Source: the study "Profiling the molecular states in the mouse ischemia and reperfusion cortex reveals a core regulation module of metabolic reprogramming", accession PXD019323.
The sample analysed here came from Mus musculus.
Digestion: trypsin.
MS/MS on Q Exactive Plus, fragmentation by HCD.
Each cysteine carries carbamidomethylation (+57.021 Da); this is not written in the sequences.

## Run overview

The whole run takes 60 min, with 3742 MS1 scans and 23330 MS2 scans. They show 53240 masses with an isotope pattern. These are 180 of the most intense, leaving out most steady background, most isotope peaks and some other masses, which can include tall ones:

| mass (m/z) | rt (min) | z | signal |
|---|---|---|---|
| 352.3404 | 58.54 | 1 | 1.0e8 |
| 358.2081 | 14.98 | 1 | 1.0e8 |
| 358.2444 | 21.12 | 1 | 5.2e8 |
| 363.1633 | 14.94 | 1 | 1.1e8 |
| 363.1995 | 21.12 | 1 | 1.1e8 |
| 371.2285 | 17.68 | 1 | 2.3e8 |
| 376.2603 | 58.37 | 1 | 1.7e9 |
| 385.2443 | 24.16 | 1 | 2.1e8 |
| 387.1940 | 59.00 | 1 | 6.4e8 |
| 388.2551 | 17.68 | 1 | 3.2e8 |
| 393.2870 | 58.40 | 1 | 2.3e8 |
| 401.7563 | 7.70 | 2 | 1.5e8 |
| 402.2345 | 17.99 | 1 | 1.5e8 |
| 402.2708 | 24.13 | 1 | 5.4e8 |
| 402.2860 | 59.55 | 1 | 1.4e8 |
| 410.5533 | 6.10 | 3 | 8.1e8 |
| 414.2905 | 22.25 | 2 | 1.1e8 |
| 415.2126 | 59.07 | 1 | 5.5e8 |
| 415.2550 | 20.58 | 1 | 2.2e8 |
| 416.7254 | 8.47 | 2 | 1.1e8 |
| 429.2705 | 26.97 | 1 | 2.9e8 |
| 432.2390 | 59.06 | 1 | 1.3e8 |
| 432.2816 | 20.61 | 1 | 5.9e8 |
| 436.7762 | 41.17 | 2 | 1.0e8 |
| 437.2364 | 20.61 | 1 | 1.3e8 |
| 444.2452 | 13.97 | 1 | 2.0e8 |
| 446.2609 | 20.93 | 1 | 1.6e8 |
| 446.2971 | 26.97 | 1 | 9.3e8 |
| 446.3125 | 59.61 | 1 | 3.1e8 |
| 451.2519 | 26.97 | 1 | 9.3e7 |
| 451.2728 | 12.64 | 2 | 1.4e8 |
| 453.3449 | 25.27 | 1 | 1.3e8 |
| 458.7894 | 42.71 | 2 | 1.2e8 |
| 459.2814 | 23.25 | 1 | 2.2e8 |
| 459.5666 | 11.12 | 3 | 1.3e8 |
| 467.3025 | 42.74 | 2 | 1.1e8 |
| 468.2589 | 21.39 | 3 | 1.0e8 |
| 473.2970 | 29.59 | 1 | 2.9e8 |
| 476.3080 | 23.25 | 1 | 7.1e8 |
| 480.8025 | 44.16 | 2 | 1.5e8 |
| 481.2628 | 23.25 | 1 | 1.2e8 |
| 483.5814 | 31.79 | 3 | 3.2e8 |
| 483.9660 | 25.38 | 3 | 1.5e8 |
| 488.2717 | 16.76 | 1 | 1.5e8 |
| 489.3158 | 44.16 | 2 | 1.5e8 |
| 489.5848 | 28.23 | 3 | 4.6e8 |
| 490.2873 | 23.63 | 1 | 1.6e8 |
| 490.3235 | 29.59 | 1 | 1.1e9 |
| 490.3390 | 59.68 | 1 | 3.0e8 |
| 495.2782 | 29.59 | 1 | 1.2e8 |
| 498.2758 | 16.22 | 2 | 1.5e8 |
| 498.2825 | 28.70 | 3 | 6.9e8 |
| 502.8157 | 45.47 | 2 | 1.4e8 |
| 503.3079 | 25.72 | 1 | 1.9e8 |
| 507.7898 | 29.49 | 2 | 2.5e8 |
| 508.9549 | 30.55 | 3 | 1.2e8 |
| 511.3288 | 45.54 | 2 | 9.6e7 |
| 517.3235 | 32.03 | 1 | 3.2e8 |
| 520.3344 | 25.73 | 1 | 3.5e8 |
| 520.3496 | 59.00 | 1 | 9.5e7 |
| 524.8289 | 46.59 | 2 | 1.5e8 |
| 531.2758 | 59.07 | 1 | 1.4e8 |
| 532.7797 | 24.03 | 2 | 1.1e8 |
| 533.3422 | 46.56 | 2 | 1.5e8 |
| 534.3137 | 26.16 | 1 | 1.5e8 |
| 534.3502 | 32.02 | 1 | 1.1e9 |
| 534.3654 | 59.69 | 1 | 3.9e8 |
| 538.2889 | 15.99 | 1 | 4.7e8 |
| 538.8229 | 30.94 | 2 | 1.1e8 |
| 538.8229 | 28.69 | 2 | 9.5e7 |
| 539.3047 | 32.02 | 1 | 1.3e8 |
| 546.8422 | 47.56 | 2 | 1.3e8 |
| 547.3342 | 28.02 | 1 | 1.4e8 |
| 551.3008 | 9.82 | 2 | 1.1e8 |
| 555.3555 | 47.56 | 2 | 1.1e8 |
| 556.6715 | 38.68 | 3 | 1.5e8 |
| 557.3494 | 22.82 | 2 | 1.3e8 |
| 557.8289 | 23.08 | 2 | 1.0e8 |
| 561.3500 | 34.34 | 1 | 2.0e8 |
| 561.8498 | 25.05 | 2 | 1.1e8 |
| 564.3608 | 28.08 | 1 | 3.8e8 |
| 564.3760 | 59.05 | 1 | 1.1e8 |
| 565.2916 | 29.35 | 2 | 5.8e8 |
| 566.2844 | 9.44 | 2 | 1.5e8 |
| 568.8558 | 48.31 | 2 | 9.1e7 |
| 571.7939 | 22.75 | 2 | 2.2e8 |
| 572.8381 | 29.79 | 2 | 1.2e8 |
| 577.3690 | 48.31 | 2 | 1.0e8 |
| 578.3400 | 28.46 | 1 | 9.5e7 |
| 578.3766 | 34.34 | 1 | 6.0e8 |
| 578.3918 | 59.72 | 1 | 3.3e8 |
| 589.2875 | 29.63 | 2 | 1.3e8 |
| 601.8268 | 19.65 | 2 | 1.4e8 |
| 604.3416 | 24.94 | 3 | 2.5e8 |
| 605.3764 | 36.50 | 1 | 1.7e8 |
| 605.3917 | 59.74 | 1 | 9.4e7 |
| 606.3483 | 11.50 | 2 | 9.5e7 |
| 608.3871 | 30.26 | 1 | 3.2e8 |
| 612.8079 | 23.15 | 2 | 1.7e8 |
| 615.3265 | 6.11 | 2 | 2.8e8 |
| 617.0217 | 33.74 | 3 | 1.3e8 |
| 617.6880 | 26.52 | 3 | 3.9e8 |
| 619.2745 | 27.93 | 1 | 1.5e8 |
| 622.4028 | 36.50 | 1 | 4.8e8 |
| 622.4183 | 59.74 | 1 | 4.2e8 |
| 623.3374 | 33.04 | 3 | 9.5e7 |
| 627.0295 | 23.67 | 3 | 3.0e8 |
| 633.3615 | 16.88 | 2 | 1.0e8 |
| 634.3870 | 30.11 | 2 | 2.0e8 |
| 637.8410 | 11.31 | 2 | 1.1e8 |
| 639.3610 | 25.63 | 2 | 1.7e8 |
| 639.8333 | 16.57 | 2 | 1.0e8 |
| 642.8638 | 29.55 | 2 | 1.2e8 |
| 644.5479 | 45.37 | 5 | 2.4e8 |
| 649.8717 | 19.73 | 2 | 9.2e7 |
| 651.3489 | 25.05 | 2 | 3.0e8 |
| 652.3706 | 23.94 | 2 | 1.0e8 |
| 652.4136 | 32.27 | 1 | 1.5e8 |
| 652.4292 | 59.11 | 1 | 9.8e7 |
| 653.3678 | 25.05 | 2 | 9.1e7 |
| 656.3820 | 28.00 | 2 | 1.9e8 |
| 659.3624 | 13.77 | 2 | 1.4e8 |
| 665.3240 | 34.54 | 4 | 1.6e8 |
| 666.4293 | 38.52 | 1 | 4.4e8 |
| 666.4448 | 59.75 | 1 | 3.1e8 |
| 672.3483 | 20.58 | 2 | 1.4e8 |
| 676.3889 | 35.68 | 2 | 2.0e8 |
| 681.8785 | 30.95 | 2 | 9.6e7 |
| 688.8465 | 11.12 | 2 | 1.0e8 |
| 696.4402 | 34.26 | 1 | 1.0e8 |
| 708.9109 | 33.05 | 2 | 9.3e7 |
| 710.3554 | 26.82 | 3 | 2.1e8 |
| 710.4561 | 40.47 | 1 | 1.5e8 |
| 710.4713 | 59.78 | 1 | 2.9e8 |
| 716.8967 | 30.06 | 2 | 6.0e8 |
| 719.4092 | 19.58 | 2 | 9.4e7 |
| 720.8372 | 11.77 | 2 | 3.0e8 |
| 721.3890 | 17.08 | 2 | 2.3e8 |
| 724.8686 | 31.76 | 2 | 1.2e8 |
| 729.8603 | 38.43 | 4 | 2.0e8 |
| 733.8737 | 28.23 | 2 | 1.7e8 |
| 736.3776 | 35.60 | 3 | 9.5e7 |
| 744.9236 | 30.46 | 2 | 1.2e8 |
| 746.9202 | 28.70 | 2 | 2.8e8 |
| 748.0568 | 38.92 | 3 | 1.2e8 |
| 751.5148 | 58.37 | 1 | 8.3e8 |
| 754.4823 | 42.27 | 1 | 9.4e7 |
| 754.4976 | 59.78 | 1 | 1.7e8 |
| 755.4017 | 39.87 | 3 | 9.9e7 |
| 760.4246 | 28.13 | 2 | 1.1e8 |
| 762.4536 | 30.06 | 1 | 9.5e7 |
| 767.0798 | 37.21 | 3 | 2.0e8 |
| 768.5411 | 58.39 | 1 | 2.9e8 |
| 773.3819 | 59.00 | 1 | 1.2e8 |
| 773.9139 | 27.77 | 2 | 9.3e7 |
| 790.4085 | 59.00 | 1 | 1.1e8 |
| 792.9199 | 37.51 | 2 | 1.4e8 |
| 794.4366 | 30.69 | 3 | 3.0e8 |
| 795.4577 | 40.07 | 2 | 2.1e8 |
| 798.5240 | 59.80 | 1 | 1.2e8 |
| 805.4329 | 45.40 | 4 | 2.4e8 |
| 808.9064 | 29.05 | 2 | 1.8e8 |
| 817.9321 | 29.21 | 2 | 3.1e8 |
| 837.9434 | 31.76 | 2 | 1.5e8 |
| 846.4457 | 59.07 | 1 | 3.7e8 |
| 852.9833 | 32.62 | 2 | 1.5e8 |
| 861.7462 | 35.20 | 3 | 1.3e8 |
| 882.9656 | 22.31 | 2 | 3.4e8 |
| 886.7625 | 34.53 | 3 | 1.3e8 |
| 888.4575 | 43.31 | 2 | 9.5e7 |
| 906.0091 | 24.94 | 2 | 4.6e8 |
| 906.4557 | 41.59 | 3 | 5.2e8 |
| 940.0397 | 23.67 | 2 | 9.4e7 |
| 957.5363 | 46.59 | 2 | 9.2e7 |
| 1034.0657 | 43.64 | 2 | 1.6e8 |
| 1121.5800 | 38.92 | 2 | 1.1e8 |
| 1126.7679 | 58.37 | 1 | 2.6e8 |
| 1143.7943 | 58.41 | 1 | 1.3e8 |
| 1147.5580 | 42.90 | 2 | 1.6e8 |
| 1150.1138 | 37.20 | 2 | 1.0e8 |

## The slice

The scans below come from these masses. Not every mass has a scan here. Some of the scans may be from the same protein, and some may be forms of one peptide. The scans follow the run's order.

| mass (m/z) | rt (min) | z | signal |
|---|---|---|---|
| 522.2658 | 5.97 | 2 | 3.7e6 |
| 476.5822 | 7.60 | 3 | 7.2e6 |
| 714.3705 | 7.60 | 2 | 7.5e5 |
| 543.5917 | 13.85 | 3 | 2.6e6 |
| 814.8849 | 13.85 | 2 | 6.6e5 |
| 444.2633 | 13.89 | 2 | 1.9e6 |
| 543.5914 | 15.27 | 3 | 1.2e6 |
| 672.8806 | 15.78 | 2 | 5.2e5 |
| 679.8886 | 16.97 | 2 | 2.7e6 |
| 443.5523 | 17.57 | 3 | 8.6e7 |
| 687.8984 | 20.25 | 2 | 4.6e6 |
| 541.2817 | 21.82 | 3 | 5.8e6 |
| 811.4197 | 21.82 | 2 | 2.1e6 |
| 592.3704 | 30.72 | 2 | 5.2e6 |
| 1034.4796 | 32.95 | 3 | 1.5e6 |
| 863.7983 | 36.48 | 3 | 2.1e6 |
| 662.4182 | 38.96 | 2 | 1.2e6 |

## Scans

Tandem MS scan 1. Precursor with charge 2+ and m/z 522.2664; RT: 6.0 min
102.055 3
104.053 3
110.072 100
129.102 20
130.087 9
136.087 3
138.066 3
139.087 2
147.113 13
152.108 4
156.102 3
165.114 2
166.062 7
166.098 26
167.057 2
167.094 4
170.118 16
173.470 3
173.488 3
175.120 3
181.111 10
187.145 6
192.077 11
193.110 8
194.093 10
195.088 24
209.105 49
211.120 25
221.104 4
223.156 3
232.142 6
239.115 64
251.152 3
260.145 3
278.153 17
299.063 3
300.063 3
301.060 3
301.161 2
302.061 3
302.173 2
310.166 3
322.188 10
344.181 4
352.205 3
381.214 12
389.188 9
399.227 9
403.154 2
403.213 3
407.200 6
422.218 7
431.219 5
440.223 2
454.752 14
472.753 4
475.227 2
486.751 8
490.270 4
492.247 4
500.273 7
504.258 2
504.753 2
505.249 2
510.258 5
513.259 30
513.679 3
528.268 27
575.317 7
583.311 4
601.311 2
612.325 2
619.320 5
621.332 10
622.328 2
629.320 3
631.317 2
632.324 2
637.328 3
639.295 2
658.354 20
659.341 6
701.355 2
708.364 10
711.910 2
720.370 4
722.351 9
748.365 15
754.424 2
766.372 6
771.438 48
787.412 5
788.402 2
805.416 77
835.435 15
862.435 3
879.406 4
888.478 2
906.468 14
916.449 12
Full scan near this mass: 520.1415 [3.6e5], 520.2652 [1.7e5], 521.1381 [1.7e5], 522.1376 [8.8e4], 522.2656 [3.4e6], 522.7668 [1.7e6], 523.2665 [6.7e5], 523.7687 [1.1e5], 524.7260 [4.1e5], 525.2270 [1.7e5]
Annotated peaks: [(147.11, "y(1)+ +K"), (278.15, "y(2)+ +M"), (407.20, "y(3)+ +E"), (621.33, "y(4)+ +K[+86.0368]"), (708.36, "y(5)+ +S"), (805.42, "y(6)+ +P"), (403.21, "y(6)++"), (906.47, "y(7)+ +T"), (239.12, "b(2)+ +HT"), (637.33, "b(5)+ +PSK[+86.0368]"), (766.37, "b(6)+ +E"), (129.10, "y(1)-H2O+"), (130.09, "y(1)-NH3+"), (260.15, "y(2)-H2O+"), (389.19, "y(3)-H2O+"), (787.41, "y(6)-H2O+"), (221.10, "b(2)-H2O+"), (619.32, "b(5)-H2O+"), (310.17, "b(5)-H2O++"), (748.37, "b(6)-H2O+"), (879.41, "b(7)-H2O+"), (211.12, "a(2)+"), (513.26, "p-H2O++"), (302.17, "internal SK[+86.0368]"), (344.18, "internal K[+86.0368]E"), (381.21, "internal PSK[+86.0368]-H2O"), (399.23, "internal PSK[+86.0368]"), (475.23, "internal K[+86.0368]EM"), (500.27, "internal TPSK[+86.0368]"), (528.27, "internal PSK[+86.0368]E"), (102.06, "Imm-E"), (104.05, "Imm-M"), (110.07, "Imm-H")]
Suggested sequence: HTPSK[+86.0368]EMK, highly likely
Protein: Myc box-dependent-interacting protein 1 (Bin1, O08539)

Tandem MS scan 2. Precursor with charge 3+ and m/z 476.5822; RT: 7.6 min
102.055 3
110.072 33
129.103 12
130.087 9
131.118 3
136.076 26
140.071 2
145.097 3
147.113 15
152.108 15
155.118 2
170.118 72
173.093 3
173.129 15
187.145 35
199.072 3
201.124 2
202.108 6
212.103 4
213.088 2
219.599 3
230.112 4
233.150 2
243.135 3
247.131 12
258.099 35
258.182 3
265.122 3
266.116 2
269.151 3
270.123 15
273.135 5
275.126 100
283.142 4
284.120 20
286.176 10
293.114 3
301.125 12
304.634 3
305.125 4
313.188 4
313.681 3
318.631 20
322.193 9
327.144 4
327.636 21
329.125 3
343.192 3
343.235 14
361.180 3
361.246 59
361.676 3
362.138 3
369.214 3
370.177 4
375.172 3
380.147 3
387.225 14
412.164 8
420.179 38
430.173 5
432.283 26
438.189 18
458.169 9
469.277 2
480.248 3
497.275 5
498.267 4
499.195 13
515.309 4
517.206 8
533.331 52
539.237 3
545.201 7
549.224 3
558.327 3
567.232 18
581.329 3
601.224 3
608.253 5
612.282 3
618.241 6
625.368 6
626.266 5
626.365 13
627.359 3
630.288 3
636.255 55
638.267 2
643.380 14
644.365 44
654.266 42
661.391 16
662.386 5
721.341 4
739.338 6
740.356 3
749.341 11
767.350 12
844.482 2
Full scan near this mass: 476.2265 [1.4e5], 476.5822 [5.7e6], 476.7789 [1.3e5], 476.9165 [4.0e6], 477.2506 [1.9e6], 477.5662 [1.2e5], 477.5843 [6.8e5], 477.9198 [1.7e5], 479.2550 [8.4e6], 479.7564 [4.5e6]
Annotated peaks: [(147.11, "y(1)+ +K"), (361.25, "y(2)+ +K[+86.0368]"), (432.28, "y(3)+ +A"), (533.33, "y(4)+ +T"), (661.39, "y(5)+ +Q"), (275.13, "b(2)+ +HH"), (438.19, "b(3)+ +Y"), (219.60, "b(3)++"), (567.23, "b(4)+ +E"), (284.12, "b(4)++"), (654.27, "b(5)+ +S"), (327.64, "b(5)++"), (767.35, "b(6)+ +L"), (129.10, "y(1)-H2O+"), (130.09, "y(1)-NH3+"), (343.24, "y(2)-H2O+"), (643.38, "y(5)-H2O+"), (644.37, "y(5)-NH3+"), (322.19, "y(5)-H2O++"), (844.48, "y(7)-NH3+"), (420.18, "b(3)-H2O+"), (549.22, "b(4)-H2O+"), (636.26, "b(5)-H2O+"), (318.63, "b(5)-H2O++"), (749.34, "b(6)-H2O+"), (375.17, "b(6)-H2O++"), (247.13, "a(2)+"), (539.24, "a(4)+"), (626.27, "a(5)+"), (145.10, "internal TA-CO"), (173.09, "internal TA"), (173.13, "internal SL-CO"), (201.12, "internal SL"), (212.10, "internal QT-H2O"), (230.11, "internal QT"), (258.18, "internal AK[+86.0368]-CO"), (286.18, "internal AK[+86.0368]"), (293.11, "internal YE"), (362.14, "internal YES-H2O"), (369.21, "internal TAK[+86.0368]-H2O"), (380.15, "internal YES"), (387.23, "internal TAK[+86.0368]"), (412.16, "internal HYE-H2O"), (430.17, "internal HYE"), (517.21, "internal HYES"), (102.06, "Imm-E"), (110.07, "Imm-H"), (136.08, "Imm-Y")]
Suggested sequence: HHYESLQTAK[+86.0368]K, highly likely
Protein: Myc box-dependent-interacting protein 1 (Bin1, O08539)

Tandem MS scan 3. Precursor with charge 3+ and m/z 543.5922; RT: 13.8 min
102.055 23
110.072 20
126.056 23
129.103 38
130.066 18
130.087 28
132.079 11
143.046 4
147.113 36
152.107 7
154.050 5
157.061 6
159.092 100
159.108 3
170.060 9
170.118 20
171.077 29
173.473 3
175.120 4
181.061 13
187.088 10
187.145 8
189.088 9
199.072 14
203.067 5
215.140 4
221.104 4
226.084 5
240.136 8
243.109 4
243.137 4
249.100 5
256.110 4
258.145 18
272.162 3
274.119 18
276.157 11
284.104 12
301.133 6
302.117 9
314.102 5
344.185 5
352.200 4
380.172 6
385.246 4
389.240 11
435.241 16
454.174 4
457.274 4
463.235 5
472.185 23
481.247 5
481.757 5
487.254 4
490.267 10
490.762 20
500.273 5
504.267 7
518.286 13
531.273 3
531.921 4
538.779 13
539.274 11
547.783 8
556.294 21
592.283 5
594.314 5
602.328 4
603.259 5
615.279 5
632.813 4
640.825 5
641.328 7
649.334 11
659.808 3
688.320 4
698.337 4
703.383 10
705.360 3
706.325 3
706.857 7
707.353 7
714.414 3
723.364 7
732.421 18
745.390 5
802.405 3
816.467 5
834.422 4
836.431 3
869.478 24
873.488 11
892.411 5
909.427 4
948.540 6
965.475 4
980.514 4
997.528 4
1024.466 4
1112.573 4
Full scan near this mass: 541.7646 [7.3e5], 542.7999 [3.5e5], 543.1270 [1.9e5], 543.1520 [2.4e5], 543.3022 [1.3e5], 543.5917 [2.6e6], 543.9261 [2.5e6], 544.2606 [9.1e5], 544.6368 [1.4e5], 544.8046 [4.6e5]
Annotated peaks: [(147.11, "y(1)+ +K"), (276.16, "y(2)+ +E"), (389.24, "y(3)+ +L"), (518.29, "y(4)+ +E"), (732.42, "y(5)+ +K[+86.0368]"), (869.48, "y(6)+ +H"), (435.24, "y(6)++"), (997.53, "y(7)+ +Q"), (556.29, "y(8)++ +N"), (649.33, "y(9)++ +W"), (706.86, "y(10)++ +D"), (129.10, "y(1)-H2O+"), (130.09, "y(1)-NH3+"), (258.15, "y(2)-H2O+"), (130.07, "y(2)-NH3++"), (500.27, "y(4)-H2O+"), (714.41, "y(5)-H2O+"), (980.51, "y(7)-NH3+"), (490.27, "y(7)-H2O++"), (490.76, "y(7)-NH3++"), (547.78, "y(8)-NH3++"), (640.83, "y(9)-NH3++"), (698.34, "y(10)-NH3++"), (199.07, "b(2)-H2O+"), (314.10, "b(3)-H2O+"), (102.06, "a(1)+"), (189.09, "a(2)+"), (203.07, "internal SD"), (215.14, "internal EL-CO"), (243.11, "internal NQ"), (243.14, "internal EL"), (274.12, "internal DW-CO"), (301.13, "internal WN"), (302.12, "internal DW"), (344.19, "internal K[+86.0368]E"), (352.20, "internal HK[+86.0368]"), (380.17, "internal NQH"), (463.24, "internal HK[+86.0368]E-H2O"), (481.25, "internal HK[+86.0368]E"), (110.07, "Imm-H"), (159.09, "Imm-W"), (641.33, "y(9)-NH3++ iso1"), (707.35, "y(10)++ iso1")]
Suggested sequence: ESDWNQHK[+86.0368]ELEK, highly likely
Protein: Myc box-dependent-interacting protein 1 (Bin1, O08539)

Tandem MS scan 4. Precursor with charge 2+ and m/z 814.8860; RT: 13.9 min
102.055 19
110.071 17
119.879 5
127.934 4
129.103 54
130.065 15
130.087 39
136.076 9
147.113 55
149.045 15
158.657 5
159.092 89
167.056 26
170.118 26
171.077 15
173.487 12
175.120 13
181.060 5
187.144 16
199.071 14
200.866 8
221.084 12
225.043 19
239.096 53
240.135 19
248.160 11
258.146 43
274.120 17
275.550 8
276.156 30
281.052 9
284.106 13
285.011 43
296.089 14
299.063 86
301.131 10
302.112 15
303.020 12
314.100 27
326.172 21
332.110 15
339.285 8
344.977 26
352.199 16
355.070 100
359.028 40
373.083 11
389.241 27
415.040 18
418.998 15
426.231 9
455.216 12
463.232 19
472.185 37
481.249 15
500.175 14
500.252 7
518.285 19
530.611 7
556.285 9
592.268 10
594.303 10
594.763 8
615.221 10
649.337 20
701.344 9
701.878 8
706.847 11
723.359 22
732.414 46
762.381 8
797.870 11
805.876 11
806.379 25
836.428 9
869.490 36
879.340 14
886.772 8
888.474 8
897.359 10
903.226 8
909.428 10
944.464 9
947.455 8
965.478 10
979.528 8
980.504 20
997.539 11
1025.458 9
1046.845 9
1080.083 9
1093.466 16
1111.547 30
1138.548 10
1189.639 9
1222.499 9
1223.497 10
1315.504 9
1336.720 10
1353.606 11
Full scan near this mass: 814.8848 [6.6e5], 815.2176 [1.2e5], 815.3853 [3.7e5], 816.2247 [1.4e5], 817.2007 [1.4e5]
Same neutral mass as scan 3, at another charge and at about the same time. The peaks in common include that scan's y(2)+, y(3)+, y(4)+, y(5)+, y(7)+, y(8)++, y(9)++ and y(10)++.
Annotated peaks: [(147.11, "y(1)+ +K"), (276.16, "y(2)+ +E"), (389.24, "y(3)+ +L"), (518.29, "y(4)+ +E"), (732.41, "y(5)+ +K[+86.0368]"), (997.54, "y(7)+ +QH"), (556.29, "y(8)++ +N"), (649.34, "y(9)++ +W"), (706.85, "y(10)++ +D"), (332.11, "b(3)+ +ESD"), (897.36, "b(7)+"), (1353.61, "b(10)+ +K[+86.0368]EL"), (129.10, "y(1)-H2O+"), (130.09, "y(1)-NH3+"), (258.15, "y(2)-H2O+"), (426.23, "y(6)-H2O++"), (979.53, "y(7)-H2O+"), (980.50, "y(7)-NH3+"), (199.07, "b(2)-H2O+"), (314.10, "b(3)-H2O+"), (500.18, "b(4)-H2O+"), (879.34, "b(7)-H2O+"), (1093.47, "b(8)-H2O+"), (1222.50, "b(9)-H2O+"), (1223.50, "b(9)-NH3+"), (102.06, "a(1)+"), (805.88, "p-H2O++"), (806.38, "p-NH3++"), (594.30, "internal NQHK[+86.0368]"), (110.07, "Imm-H"), (159.09, "Imm-W")]
Suggested sequence: ESDWNQHK[+86.0368]ELEK, highly likely
Protein: Myc box-dependent-interacting protein 1 (Bin1, O08539)

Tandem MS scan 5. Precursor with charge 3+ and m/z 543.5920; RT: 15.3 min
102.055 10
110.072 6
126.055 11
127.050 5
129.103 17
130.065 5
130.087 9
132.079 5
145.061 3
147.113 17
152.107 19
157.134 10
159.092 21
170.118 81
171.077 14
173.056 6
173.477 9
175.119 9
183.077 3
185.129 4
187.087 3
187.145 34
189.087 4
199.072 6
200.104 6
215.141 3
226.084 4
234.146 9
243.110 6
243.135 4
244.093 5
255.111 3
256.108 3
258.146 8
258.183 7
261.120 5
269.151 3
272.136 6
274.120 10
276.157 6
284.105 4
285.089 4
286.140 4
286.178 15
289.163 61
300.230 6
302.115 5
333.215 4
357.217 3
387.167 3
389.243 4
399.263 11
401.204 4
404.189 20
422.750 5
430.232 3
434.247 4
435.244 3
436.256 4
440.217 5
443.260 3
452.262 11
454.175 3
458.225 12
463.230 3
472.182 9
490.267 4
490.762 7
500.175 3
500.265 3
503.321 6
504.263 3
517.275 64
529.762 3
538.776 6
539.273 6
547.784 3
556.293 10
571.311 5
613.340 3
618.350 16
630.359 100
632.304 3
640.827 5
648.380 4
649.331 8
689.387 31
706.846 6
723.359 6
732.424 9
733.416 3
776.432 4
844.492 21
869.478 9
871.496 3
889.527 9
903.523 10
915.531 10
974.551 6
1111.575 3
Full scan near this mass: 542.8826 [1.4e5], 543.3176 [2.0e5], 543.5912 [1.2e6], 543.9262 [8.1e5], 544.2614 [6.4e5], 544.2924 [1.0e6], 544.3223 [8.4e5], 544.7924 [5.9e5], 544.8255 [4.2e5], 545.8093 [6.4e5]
The same precursor as scan 3. Recurring here: scan 3's y(2)+, y(3)+, y(5)+, y(6)+, y(6)++, y(8)++, y(9)++ and y(10)++.
Annotated peaks: [(147.11, "y(1)+ +K"), (276.16, "y(2)+ +E"), (389.24, "y(3)+ +L"), (732.42, "y(5)+ +K[+86.0368]E"), (869.48, "y(6)+ +H"), (435.24, "y(6)++"), (1111.58, "y(8)+ +NQ"), (556.29, "y(8)++"), (649.33, "y(9)++ +W"), (706.85, "y(10)++ +D"), (129.10, "y(1)-H2O+"), (130.09, "y(1)-NH3+"), (258.15, "y(2)-H2O+"), (500.27, "y(4)-H2O+"), (490.27, "y(7)-H2O++"), (490.76, "y(7)-NH3++"), (547.78, "y(8)-NH3++"), (640.83, "y(9)-NH3++"), (199.07, "b(2)-H2O+"), (500.18, "b(4)-H2O+"), (102.06, "a(1)+"), (189.09, "a(2)+"), (110.07, "Imm-H"), (159.09, "Imm-W")]
Suggested sequence: ESDWNQHK[+86.0368]ELEK, highly likely
Protein: Myc box-dependent-interacting protein 1 (Bin1, O08539)

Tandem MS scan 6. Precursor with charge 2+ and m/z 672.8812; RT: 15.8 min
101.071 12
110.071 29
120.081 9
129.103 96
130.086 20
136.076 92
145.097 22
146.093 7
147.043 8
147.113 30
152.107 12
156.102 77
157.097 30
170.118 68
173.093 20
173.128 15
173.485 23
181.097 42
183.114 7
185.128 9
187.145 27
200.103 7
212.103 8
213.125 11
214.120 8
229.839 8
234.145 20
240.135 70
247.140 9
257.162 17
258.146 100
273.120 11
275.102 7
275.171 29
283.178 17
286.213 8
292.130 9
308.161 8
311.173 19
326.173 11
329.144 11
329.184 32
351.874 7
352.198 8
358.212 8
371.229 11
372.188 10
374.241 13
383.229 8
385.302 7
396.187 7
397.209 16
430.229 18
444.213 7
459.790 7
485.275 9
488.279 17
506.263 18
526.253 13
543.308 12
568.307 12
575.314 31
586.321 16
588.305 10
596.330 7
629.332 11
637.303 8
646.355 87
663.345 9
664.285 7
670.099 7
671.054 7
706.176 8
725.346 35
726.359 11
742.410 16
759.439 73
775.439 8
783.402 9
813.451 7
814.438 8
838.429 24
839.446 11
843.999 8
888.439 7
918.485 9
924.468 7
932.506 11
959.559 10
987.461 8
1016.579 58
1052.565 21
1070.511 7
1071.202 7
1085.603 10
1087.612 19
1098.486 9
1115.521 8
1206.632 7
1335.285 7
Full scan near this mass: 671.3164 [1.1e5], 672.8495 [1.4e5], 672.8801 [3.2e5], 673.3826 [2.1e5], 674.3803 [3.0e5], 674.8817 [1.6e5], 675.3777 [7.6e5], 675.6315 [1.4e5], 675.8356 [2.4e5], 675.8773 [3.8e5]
Annotated peaks: [(147.11, "y(1)+ +K"), (275.17, "y(2)+ +Q"), (374.24, "y(3)+ +V"), (488.28, "y(4)+ +N"), (575.31, "y(5)+ +S"), (646.36, "y(6)+ +A"), (759.44, "y(7)+ +I"), (959.56, "y(8)+ +K[+72.0211]"), (1016.58, "y(9)+ +G"), (1087.61, "y(10)+ +A"), (157.10, "b(2)+ +GV"), (258.15, "b(3)+ +T"), (329.18, "b(4)+ +A"), (586.32, "b(6)+ +GK[+72.0211]"), (130.09, "y(1)-NH3+"), (257.16, "y(2)-H2O+"), (629.33, "y(6)-NH3+"), (742.41, "y(7)-NH3+"), (240.14, "b(3)-H2O+"), (311.17, "b(4)-H2O+"), (568.31, "b(6)-H2O+"), (1052.57, "b(11)-H2O+"), (129.10, "a(2)+"), (145.10, "internal TA-CO"), (173.09, "internal TA"), (185.13, "internal IA"), (214.12, "internal NV"), (273.12, "internal ASN"), (371.23, "internal GK[+72.0211]I"), (372.19, "internal ASNV"), (430.23, "internal TAGK[+72.0211]"), (101.07, "Imm-Q")]
Suggested sequence: GVTAGK[+72.0211]IASNVQK, highly likely
Protein: Myc box-dependent-interacting protein 1 (Bin1, O08539)

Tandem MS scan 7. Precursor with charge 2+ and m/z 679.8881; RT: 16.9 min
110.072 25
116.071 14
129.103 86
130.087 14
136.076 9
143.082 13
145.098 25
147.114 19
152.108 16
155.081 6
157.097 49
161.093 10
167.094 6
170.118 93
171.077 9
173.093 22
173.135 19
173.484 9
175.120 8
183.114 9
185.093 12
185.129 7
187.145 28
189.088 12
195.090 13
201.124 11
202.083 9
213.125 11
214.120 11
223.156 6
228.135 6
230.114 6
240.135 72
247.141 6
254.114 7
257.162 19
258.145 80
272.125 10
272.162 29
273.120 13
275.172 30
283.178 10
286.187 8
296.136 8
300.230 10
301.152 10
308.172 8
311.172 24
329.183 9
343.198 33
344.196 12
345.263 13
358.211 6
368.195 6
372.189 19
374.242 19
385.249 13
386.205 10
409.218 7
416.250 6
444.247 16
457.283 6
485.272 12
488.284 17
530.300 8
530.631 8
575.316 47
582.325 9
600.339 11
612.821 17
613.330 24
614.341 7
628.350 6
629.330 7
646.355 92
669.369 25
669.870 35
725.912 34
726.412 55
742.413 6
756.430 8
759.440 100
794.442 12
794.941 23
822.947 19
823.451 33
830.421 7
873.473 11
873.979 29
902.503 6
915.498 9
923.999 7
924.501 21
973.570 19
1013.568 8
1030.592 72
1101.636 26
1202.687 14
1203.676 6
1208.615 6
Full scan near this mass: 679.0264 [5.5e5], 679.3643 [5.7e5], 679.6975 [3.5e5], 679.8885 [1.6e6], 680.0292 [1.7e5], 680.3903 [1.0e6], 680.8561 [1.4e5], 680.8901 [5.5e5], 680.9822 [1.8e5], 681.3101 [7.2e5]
Relative to scan 6, the neutral mass is about 14.01 Da heavier. Shared peaks include scan 6's b(4)+, y(1)+, y(2)+, y(3)+, y(4)+, y(5)+, y(6)+ and y(7)+. Moved by the same mass: scan 6's b(6)+ to 600.34, y(8)+ to 973.57, y(9)+ to 1030.59, y(10)+ to 1101.64.
Annotated peaks: [(147.11, "y(1)+ +K"), (275.17, "y(2)+ +Q"), (374.24, "y(3)+ +V"), (488.28, "y(4)+ +N"), (575.32, "y(5)+ +S"), (646.36, "y(6)+ +A"), (759.44, "y(7)+ +I"), (973.57, "y(8)+ +K[+86.0368]"), (1030.59, "y(9)+ +G"), (1101.64, "y(10)+ +A"), (1202.69, "y(11)+ +T"), (157.10, "b(2)+ +GV"), (258.15, "b(3)+ +T"), (329.18, "b(4)+ +A"), (386.21, "b(5)+ +G"), (600.34, "b(6)+ +K[+86.0368]"), (130.09, "y(1)-NH3+"), (257.16, "y(2)-H2O+"), (628.35, "y(6)-H2O+"), (629.33, "y(6)-NH3+"), (742.41, "y(7)-NH3+"), (1013.57, "y(9)-NH3+"), (240.14, "b(3)-H2O+"), (311.17, "b(4)-H2O+"), (368.20, "b(5)-H2O+"), (582.33, "b(6)-H2O+"), (129.10, "a(2)+"), (358.21, "a(5)+"), (145.10, "internal TA-CO"), (155.08, "internal TA-H2O"), (173.09, "internal TA"), (183.11, "internal VT-H2O"), (185.13, "internal IA"), (201.12, "internal VT"), (202.08, "internal SN"), (214.12, "internal NV"), (228.14, "internal VQ"), (230.11, "internal TAG"), (272.16, "internal GK[+86.0368]"), (273.12, "internal ASN"), (301.15, "internal SNV"), (343.20, "internal AGK[+86.0368]"), (372.19, "internal ASNV"), (385.25, "internal GK[+86.0368]I"), (444.25, "internal TAGK[+86.0368]")]
Suggested sequence: GVTAGK[+86.0368]IASNVQK, highly likely
Protein: Myc box-dependent-interacting protein 1 (Bin1, O08539)

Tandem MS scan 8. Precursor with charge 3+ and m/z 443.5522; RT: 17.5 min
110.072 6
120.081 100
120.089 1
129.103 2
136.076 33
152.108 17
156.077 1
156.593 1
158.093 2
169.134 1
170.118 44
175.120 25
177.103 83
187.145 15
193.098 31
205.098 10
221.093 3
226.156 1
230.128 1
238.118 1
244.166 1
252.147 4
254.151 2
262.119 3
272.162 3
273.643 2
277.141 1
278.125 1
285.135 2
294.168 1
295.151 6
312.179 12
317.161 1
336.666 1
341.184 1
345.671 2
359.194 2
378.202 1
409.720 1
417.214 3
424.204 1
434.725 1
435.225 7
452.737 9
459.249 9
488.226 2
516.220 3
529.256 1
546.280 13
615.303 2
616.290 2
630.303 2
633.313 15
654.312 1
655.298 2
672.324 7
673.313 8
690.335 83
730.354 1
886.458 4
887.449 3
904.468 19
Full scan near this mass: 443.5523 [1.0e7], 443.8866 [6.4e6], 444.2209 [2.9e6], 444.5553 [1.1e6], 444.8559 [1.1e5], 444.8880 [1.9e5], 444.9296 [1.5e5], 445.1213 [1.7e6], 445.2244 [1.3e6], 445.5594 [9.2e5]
Annotated peaks: [(175.12, "y(1)+ +R"), (312.18, "y(2)+ +H"), (156.59, "y(2)++"), (459.25, "y(3)+ +F"), (230.13, "y(3)++"), (904.47, "y(7)+"), (452.74, "y(7)++"), (205.10, "b(2)+ +GF"), (262.12, "b(3)+ +G"), (158.09, "y(1)-NH3+"), (294.17, "y(2)-H2O+"), (295.15, "y(2)-NH3+"), (630.30, "y(5)-NH3+"), (886.46, "y(7)-H2O+"), (177.10, "a(2)+"), (193.10, "internal GY-CO"), (221.09, "internal GY"), (285.14, "internal FH"), (110.07, "Imm-H"), (120.08, "Imm-F"), (136.08, "Imm-Y")]
Suggested sequence: GFGYK[+72.0211]GSTFHR, about even; or GFGYK[+72.0211]GTSFHR, less likely
Protein: Peptidyl-prolyl cis-trans isomerase F, mitochondrial (Ppif, Q99KR7), if the peptide is right

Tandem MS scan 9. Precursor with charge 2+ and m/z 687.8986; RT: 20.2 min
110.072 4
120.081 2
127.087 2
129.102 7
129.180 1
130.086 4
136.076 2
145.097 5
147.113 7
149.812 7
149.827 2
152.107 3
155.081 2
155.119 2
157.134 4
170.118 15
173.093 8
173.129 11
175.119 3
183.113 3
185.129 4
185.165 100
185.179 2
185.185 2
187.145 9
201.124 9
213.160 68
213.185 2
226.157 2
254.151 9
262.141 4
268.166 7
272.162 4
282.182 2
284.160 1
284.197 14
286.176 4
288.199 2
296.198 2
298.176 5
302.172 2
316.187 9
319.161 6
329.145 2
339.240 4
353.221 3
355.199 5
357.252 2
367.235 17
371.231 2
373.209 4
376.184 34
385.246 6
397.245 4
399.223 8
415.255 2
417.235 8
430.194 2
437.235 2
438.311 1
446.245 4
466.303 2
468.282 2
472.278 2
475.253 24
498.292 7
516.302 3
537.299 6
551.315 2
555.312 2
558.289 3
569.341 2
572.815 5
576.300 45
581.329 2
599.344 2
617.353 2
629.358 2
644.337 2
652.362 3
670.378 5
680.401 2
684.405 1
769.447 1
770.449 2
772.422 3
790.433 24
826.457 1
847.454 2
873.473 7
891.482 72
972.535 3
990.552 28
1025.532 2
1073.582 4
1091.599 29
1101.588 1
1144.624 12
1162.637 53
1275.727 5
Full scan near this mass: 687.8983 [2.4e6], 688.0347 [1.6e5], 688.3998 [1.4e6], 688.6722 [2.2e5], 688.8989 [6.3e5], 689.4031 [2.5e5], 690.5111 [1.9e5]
Annotated peaks: [(147.11, "y(1)+ +K"), (262.14, "y(2)+ +D"), (319.16, "y(3)+ +G"), (376.18, "y(4)+ +G"), (475.25, "y(5)+ +V"), (576.30, "y(6)+ +T"), (790.43, "y(7)+ +K[+86.0368]"), (891.48, "y(8)+ +T"), (446.25, "y(8)++"), (990.55, "y(9)+ +V"), (1091.60, "y(10)+ +T"), (1162.64, "y(11)+ +A"), (1275.73, "y(12)+ +L"), (213.16, "b(2)+ +VL"), (284.20, "b(3)+ +A"), (385.25, "b(4)+ +T"), (129.10, "y(1)-H2O+"), (130.09, "y(1)-NH3+"), (558.29, "y(6)-H2O+"), (772.42, "y(7)-H2O+"), (873.47, "y(8)-H2O+"), (437.24, "y(8)-H2O++"), (972.54, "y(9)-H2O+"), (1073.58, "y(10)-H2O+"), (537.30, "y(10)-H2O++"), (1144.62, "y(11)-H2O+"), (572.82, "y(11)-H2O++"), (629.36, "y(12)-H2O++"), (367.24, "b(4)-H2O+"), (466.30, "b(5)-H2O+"), (185.17, "a(2)+"), (357.25, "a(4)+"), (145.10, "internal AT-CO"), (155.08, "internal AT-H2O"), (157.13, "internal LA-CO"), (173.09, "internal AT"), (173.13, "internal TV-CO"), (183.11, "internal TV-H2O"), (185.13, "internal LA"), (201.12, "internal TV"), (254.15, "internal ATV-H2O"), (268.17, "internal LAT-H2O"), (272.16, "internal ATV"), (284.16, "internal TVT-H2O"), (286.18, "internal LAT"), (298.18, "internal TK[+86.0368]-H2O"), (302.17, "internal TVT"), (316.19, "internal TK[+86.0368]"), (329.15, "internal VGGD"), (373.21, "internal ATVT"), (397.25, "internal VTK[+86.0368]-H2O"), (399.22, "internal TK[+86.0368]T-H2O"), (415.26, "internal VTK[+86.0368]"), (417.24, "internal TK[+86.0368]T"), (472.28, "internal K[+86.0368]TVG"), (516.30, "internal TVTK[+86.0368]")]
Suggested sequence: VLATVTK[+86.0368]TVGGDK, highly likely
Protein: Large ribosomal subunit protein eL6 (Rpl6, P47911)

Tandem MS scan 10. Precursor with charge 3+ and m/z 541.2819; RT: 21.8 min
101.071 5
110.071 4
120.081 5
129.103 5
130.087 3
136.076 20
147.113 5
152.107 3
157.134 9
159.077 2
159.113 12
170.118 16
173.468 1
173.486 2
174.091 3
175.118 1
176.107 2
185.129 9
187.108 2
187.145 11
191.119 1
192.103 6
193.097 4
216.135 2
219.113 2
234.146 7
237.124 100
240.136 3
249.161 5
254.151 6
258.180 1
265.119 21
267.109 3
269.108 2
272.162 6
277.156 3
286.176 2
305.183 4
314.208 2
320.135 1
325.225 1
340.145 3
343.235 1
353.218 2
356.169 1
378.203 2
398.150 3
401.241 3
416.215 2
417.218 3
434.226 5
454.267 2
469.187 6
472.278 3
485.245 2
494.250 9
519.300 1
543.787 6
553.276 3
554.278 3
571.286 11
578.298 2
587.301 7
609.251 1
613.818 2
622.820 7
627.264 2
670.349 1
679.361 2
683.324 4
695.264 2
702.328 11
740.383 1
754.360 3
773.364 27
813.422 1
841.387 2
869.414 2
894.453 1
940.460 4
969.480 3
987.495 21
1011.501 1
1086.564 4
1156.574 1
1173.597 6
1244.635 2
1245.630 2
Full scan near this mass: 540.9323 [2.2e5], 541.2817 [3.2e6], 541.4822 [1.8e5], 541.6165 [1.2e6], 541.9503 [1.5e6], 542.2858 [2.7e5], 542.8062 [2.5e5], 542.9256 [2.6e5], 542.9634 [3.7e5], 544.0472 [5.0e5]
Annotated peaks: [(147.11, "y(1)+ +K"), (234.15, "y(2)+ +S"), (305.18, "y(3)+ +A"), (434.23, "y(4)+ +E"), (571.29, "y(5)+ +H"), (702.33, "y(6)+ +M"), (773.36, "y(7)+ +A"), (987.50, "y(8)+ +K[+86.0368]"), (494.25, "y(8)++"), (1086.56, "y(9)+ +V"), (543.79, "y(9)++"), (1173.60, "y(10)+ +S"), (587.30, "y(10)++"), (1244.64, "y(11)+ +A"), (622.82, "y(11)++"), (679.36, "y(12)++ +L"), (265.12, "b(2)+ +TY"), (378.20, "b(3)+ +L"), (129.10, "y(1)-H2O+"), (130.09, "y(1)-NH3+"), (216.14, "y(2)-H2O+"), (416.22, "y(4)-H2O+"), (553.28, "y(5)-H2O+"), (969.48, "y(8)-H2O+"), (485.25, "y(8)-H2O++"), (1156.57, "y(10)-NH3+"), (578.30, "y(10)-H2O++"), (613.82, "y(11)-H2O++"), (237.12, "a(2)+"), (157.13, "internal LA-CO"), (159.08, "internal AS"), (159.11, "internal SV-CO"), (185.13, "internal LA"), (187.11, "internal SV"), (249.16, "internal YL-CO"), (254.15, "internal LAS-H2O"), (258.18, "internal K[+86.0368]A-CO"), (267.11, "internal HE"), (269.11, "internal MH"), (272.16, "internal LAS"), (277.16, "internal YL"), (286.18, "internal K[+86.0368]A"), (314.21, "internal VK[+86.0368]"), (340.15, "internal AMH"), (398.15, "internal MHE"), (401.24, "internal SVK[+86.0368]"), (417.22, "internal K[+86.0368]AM"), (469.19, "internal AMHE"), (472.28, "internal ASVK[+86.0368]"), (554.28, "internal K[+86.0368]AMH"), (110.07, "Imm-H"), (136.08, "Imm-Y"), (1245.63, "y(11)+ iso1")]
Suggested sequence: TYLASVK[+86.0368]AMHEASK, highly likely
Protein: Myc box-dependent-interacting protein 1 (Bin1, O08539)

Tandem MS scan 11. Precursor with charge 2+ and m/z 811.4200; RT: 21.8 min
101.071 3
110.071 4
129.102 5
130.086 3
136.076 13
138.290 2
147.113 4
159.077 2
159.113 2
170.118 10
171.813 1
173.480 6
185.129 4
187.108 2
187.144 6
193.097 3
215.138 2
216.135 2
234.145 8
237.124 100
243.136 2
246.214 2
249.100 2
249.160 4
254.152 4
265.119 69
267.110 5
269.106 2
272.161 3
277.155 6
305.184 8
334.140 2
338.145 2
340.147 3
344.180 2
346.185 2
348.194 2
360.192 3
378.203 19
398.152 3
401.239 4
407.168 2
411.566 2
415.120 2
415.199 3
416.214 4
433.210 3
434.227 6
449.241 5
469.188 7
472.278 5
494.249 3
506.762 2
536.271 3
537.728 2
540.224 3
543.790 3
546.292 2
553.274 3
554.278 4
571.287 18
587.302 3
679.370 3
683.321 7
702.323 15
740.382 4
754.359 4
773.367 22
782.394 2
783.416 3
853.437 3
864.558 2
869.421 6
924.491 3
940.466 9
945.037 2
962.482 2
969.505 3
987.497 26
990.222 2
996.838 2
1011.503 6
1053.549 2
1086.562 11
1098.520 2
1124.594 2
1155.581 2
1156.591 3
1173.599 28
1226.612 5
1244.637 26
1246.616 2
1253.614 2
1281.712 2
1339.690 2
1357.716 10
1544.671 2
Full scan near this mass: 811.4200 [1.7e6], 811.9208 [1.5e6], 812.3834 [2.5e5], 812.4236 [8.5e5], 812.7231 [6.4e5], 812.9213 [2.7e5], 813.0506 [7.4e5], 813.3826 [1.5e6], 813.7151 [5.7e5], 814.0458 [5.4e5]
Same neutral mass as scan 10, in a different charge state and at about the same time. Shared peaks include scan 10's y(8)+, y(8)++, y(9)+, y(9)++, y(10)+, y(10)++, y(11)+ and y(12)++.
Annotated peaks: [(147.11, "y(1)+ +K"), (234.15, "y(2)+ +S"), (305.18, "y(3)+ +A"), (434.23, "y(4)+ +E"), (571.29, "y(5)+ +H"), (702.32, "y(6)+ +M"), (773.37, "y(7)+ +A"), (987.50, "y(8)+ +K[+86.0368]"), (494.25, "y(8)++"), (1086.56, "y(9)+ +V"), (543.79, "y(9)++"), (1173.60, "y(10)+ +S"), (587.30, "y(10)++"), (1244.64, "y(11)+ +A"), (1357.72, "y(12)+ +L"), (679.37, "y(12)++"), (265.12, "b(2)+ +TY"), (378.20, "b(3)+ +L"), (449.24, "b(4)+ +A"), (536.27, "b(5)+ +S"), (129.10, "y(1)-H2O+"), (130.09, "y(1)-NH3+"), (216.14, "y(2)-H2O+"), (416.21, "y(4)-H2O+"), (553.27, "y(5)-H2O+"), (1155.58, "y(10)-H2O+"), (1226.61, "y(11)-H2O+"), (1339.69, "y(12)-H2O+"), (360.19, "b(3)-H2O+"), (237.12, "a(2)+"), (159.08, "internal AS"), (159.11, "internal SV-CO"), (185.13, "internal LA"), (187.11, "internal SV"), (249.10, "internal HE-H2O"), (249.16, "internal YL-CO"), (254.15, "internal LAS-H2O"), (267.11, "internal HE"), (269.11, "internal MH"), (272.16, "internal LAS"), (277.16, "internal YL"), (338.15, "internal HEA"), (340.15, "internal AMH"), (348.19, "internal YLA"), (398.15, "internal MHE"), (401.24, "internal SVK[+86.0368]"), (469.19, "internal AMHE"), (472.28, "internal ASVK[+86.0368]"), (554.28, "internal K[+86.0368]AMH"), (110.07, "Imm-H"), (136.08, "Imm-Y"), (1156.59, "y(10)-H2O+ iso1")]
Suggested sequence: TYLASVK[+86.0368]AMHEASK, highly likely
Protein: Myc box-dependent-interacting protein 1 (Bin1, O08539)

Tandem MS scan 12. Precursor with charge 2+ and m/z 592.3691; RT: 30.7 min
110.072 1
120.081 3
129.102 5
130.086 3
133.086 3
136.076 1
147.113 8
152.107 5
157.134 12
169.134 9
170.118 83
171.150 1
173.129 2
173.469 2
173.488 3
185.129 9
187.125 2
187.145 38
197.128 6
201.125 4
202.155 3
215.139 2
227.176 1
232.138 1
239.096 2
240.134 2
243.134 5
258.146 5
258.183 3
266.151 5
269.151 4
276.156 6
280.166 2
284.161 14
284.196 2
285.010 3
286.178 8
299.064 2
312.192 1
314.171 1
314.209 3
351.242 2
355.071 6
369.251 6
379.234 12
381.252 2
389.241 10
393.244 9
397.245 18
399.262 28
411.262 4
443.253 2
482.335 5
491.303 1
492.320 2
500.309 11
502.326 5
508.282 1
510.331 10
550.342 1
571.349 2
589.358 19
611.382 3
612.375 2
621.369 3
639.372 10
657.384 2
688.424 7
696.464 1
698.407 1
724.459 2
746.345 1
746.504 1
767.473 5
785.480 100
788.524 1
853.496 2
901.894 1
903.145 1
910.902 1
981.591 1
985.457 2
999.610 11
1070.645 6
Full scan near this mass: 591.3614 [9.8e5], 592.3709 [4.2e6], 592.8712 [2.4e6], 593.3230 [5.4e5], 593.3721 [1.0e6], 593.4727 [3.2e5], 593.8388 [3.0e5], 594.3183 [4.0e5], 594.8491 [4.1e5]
Annotated peaks: [(147.11, "y(1)+ +K"), (276.16, "y(2)+ +E"), (389.24, "y(3)+ +L"), (502.33, "y(4)+ +L"), (589.36, "y(5)+ +S"), (688.42, "y(6)+ +V"), (785.48, "y(7)+ +P"), (393.24, "y(7)++"), (999.61, "y(8)+ +K[+86.0368]"), (500.31, "y(8)++"), (1070.65, "y(9)+ +A"), (185.13, "b(2)+ +IA"), (399.26, "b(3)+ +K[+86.0368]"), (129.10, "y(1)-H2O+"), (130.09, "y(1)-NH3+"), (258.15, "y(2)-H2O+"), (571.35, "y(5)-H2O+"), (286.18, "y(5)-H2O++"), (767.47, "y(7)-H2O+"), (491.30, "y(8)-H2O++"), (381.25, "b(3)-H2O+"), (157.13, "a(2)+"), (169.13, "internal PV-CO"), (173.13, "internal SL-CO"), (197.13, "internal PV"), (201.13, "internal SL"), (215.14, "internal LE-CO"), (227.18, "internal LL"), (243.13, "internal LE"), (266.15, "internal PVS-H2O"), (284.16, "internal PVS"), (284.20, "internal K[+86.0368]P-CO"), (312.19, "internal K[+86.0368]P"), (314.21, "internal SLL"), (397.25, "internal PVSL"), (411.26, "internal K[+86.0368]PV"), (443.25, "internal SLLE"), (510.33, "internal PVSLL"), (639.37, "internal PVSLLE")]
Suggested sequence: IAK[+86.0368]PVSLLEK, highly likely
Protein: Myc box-dependent-interacting protein 1 (Bin1, O08539)

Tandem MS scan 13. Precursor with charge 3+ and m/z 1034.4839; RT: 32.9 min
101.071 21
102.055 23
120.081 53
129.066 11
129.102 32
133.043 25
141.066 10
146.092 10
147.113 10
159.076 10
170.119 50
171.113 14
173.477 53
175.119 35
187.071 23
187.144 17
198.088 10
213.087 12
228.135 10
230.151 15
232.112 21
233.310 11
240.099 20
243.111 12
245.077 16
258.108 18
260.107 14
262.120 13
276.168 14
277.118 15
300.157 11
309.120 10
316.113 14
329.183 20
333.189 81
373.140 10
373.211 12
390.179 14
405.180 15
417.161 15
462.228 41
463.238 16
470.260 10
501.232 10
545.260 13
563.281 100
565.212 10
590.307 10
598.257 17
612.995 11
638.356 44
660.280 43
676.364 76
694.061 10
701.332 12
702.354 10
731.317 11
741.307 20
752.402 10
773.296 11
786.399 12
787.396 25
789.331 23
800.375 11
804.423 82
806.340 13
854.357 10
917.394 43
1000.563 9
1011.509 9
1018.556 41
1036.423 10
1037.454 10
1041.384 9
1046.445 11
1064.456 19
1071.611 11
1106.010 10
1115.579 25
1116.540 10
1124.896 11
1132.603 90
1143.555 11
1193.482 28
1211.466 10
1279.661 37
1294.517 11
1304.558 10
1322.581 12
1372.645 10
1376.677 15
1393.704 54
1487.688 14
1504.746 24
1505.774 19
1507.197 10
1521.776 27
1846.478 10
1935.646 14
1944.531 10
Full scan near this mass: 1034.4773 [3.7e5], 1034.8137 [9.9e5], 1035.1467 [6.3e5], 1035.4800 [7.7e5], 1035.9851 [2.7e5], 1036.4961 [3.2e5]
Annotated peaks: [(175.12, "y(1)+ +R"), (276.17, "y(2)+ +T"), (333.19, "y(3)+ +G"), (462.23, "y(4)+ +E"), (563.28, "y(5)+ +T"), (676.36, "y(6)+ +L"), (804.42, "y(7)+ +Q"), (1018.56, "y(8)+ +K[+86.0368]"), (1132.60, "y(9)+ +N"), (1279.66, "y(10)+ +F"), (1393.70, "y(11)+ +N"), (1521.78, "y(12)+ +Q"), (187.07, "b(2)+ +AD"), (316.11, "b(3)+ +E"), (417.16, "b(4)+ +T"), (545.26, "b(5)+ +K"), (660.28, "b(6)+ +D"), (789.33, "b(7)+ +E"), (917.39, "b(8)+ +Q"), (1064.46, "b(9)+ +F"), (1193.48, "b(10)+ +E"), (741.31, "b(12)++ +QC"), (786.40, "y(7)-H2O+"), (787.40, "y(7)-NH3+"), (1115.58, "y(9)-NH3+"), (1376.68, "y(11)-NH3+"), (1504.75, "y(12)-NH3+"), (1507.20, "y(24)-NH3++"), (1046.45, "b(9)-H2O+"), (159.08, "a(2)+"), (228.14, "internal VQ"), (230.15, "internal TK"), (232.11, "internal CV-CO"), (240.10, "internal EQ-H2O"), (243.11, "internal QN"), (245.08, "internal DE"), (258.11, "internal EQ"), (260.11, "internal CV"), (262.12, "internal NF"), (277.12, "internal FE"), (329.18, "internal NK[+86.0368]"), (390.18, "internal QNF"), (405.18, "internal EQF"), (501.23, "internal KDEQ"), (565.21, "internal FEQC"), (101.07, "Imm-Q"), (102.06, "Imm-E"), (120.08, "Imm-F"), (133.04, "Imm-C(cam)")]
Suggested sequence: ADETKDEQFEQCVQNFNK[+86.0368]QLTEGTR, highly likely
Protein: Myc box-dependent-interacting protein 1 (Bin1, O08539)

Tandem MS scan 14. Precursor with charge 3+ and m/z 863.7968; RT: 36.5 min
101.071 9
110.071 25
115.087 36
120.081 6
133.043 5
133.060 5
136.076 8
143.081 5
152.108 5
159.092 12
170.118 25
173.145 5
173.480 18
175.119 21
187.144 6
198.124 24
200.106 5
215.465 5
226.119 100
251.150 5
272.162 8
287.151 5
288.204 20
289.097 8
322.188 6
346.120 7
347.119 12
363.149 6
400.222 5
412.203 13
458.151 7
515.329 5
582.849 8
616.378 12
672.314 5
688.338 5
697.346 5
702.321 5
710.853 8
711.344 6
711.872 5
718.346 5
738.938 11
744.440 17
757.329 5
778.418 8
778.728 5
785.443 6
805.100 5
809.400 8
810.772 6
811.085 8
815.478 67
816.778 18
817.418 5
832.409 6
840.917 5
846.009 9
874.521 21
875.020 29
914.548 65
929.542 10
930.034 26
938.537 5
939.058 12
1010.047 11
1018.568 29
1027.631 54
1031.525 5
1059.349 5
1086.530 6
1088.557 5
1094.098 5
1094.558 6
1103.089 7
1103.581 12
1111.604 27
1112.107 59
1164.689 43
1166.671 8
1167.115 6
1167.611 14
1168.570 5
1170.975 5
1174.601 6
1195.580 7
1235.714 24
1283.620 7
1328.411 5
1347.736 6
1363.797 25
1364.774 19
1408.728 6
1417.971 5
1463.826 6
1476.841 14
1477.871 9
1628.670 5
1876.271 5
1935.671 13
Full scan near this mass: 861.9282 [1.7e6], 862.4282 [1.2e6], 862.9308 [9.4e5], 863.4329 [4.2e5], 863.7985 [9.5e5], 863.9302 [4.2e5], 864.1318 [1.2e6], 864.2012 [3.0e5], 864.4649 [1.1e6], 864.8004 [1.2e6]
Annotated peaks: [(175.12, "y(1)+ +R"), (288.20, "y(2)+ +L"), (515.33, "y(4)+ +NL"), (616.38, "y(5)+ +T"), (744.44, "y(6)+ +Q"), (815.48, "y(7)+ +A"), (914.55, "y(8)+ +V"), (1027.63, "y(9)+ +L"), (1164.69, "y(10)+ +H"), (582.85, "y(10)++"), (1235.71, "y(11)+ +A"), (1363.80, "y(12)+ +Q"), (1476.84, "y(13)+ +L"), (738.94, "y(13)++"), (846.01, "y(14)++ +K[+86.0368]"), (874.52, "y(15)++ +G"), (938.54, "y(16)++ +Q"), (1018.57, "y(17)++ +C"), (1111.60, "y(18)++ +W"), (143.08, "b(2)+ +AA"), (929.54, "y(16)-H2O++"), (930.03, "y(16)-NH3++"), (1010.05, "y(17)-NH3++"), (1103.09, "y(18)-NH3++"), (1167.12, "y(19)-NH3++"), (1086.53, "b(19)-NH3++"), (115.09, "a(2)+"), (198.12, "internal PQ-CO"), (200.11, "internal QA"), (226.12, "internal PQ"), (251.15, "internal HL"), (272.16, "internal GK[+86.0368]"), (289.10, "internal CQ"), (322.19, "internal AHL"), (346.12, "internal CQG"), (347.12, "internal WC"), (400.22, "internal QGK[+86.0368]"), (412.20, "internal PQW"), (101.07, "Imm-Q"), (110.07, "Imm-H"), (133.04, "Imm-C(cam)"), (159.09, "Imm-W"), (875.02, "y(15)++ iso1"), (1112.11, "y(18)++ iso1"), (1167.61, "y(19)-NH3++ iso1")]
Suggested sequence: AAPQWCQGK[+86.0368]LQAHLVAQTNLLR, highly likely
Protein: Myc box-dependent-interacting protein 1 (Bin1, O08539)

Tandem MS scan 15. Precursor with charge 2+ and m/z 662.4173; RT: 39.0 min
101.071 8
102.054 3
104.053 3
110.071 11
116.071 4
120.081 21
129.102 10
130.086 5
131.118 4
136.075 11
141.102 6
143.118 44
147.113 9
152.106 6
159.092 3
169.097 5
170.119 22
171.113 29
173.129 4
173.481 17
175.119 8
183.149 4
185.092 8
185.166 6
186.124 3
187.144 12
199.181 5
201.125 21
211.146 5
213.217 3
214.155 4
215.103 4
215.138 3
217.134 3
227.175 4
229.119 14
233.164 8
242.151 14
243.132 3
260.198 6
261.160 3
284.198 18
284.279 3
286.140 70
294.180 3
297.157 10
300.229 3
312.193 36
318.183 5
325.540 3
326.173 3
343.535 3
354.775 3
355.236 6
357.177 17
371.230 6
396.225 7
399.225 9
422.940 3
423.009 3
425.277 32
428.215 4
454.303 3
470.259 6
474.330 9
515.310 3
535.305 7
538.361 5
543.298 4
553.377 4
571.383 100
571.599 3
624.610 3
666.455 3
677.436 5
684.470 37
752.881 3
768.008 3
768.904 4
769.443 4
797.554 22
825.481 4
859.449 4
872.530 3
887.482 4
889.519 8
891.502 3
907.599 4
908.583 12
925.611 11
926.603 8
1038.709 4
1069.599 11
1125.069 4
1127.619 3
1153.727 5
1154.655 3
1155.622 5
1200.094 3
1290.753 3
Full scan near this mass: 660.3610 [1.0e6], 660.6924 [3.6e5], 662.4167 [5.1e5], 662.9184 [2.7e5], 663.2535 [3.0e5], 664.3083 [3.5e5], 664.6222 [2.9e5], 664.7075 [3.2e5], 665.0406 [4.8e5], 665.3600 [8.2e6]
Annotated peaks: [(147.11, "y(1)+ +K"), (260.20, "y(2)+ +I"), (474.33, "y(3)+ +K[+86.0368]"), (571.38, "y(4)+ +P"), (684.47, "y(5)+ +L"), (797.55, "y(6)+ +I"), (925.61, "y(7)+ +Q"), (1038.71, "y(8)+ +L"), (1153.73, "y(9)+ +D"), (171.11, "b(2)+ +AV"), (286.14, "b(3)+ +D"), (399.23, "b(4)+ +L"), (129.10, "y(1)-H2O+"), (130.09, "y(1)-NH3+"), (908.58, "y(7)-NH3+"), (143.12, "a(2)+"), (371.23, "a(4)+"), (355.24, "internal LQI"), (357.18, "internal DLQ"), (425.28, "internal LPK[+86.0368]"), (470.26, "internal DLQI"), (538.36, "internal ILPK[+86.0368]"), (101.07, "Imm-Q")]
Suggested sequence: AVDLQILPK[+86.0368]IK, highly likely
Protein: Large ribosomal subunit protein eL6 (Rpl6, P47911)

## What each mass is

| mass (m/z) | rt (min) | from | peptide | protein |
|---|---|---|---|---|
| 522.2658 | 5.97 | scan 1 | HTPSK[+86.0368]EMK | Bin1 |
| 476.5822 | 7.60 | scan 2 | HHYESLQTAK[+86.0368]K | Bin1 |
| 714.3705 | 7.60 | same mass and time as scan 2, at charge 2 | HHYESLQTAK[+86.0368]K | Bin1 |
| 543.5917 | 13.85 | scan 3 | ESDWNQHK[+86.0368]ELEK | Bin1 |
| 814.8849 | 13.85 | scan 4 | ESDWNQHK[+86.0368]ELEK | Bin1 |
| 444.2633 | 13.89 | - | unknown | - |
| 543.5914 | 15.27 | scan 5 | ESDWNQHK[+86.0368]ELEK | Bin1 |
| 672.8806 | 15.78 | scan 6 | GVTAGK[+72.0211]IASNVQK | Bin1 |
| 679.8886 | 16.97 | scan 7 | GVTAGK[+86.0368]IASNVQK | Bin1 |
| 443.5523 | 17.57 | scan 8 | GFGYK[+72.0211]GSTFHR (uncertain) | Ppif, if the peptide is right |
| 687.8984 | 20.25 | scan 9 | VLATVTK[+86.0368]TVGGDK | Rpl6 |
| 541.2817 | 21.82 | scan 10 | TYLASVK[+86.0368]AMHEASK | Bin1 |
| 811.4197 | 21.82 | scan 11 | TYLASVK[+86.0368]AMHEASK | Bin1 |
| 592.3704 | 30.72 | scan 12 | IAK[+86.0368]PVSLLEK | Bin1 |
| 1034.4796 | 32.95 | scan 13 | ADETKDEQFEQCVQNFNK[+86.0368]QLTEGTR | Bin1 |
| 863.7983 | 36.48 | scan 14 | AAPQWCQGK[+86.0368]LQAHLVAQTNLLR | Bin1 |
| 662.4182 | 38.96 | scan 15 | AVDLQILPK[+86.0368]IK | Rpl6 |

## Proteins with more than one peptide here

- Scans 1, 2, 3, 4, 5, 6, 7, 10, 11, 12, 13 and 14: 8 peptides of Myc box-dependent-interacting protein 1 (Bin1, O08539). These scans cover residues 8-20, 36-60, 67-80, 155-165, 171-202, 348-355 and 563-574 of its 588 residues.
- Scans 9 and 15: 2 peptides of Large ribosomal subunit protein eL6 (Rpl6, P47911). These scans cover residues 96-108 and 260-270 of its 296 residues.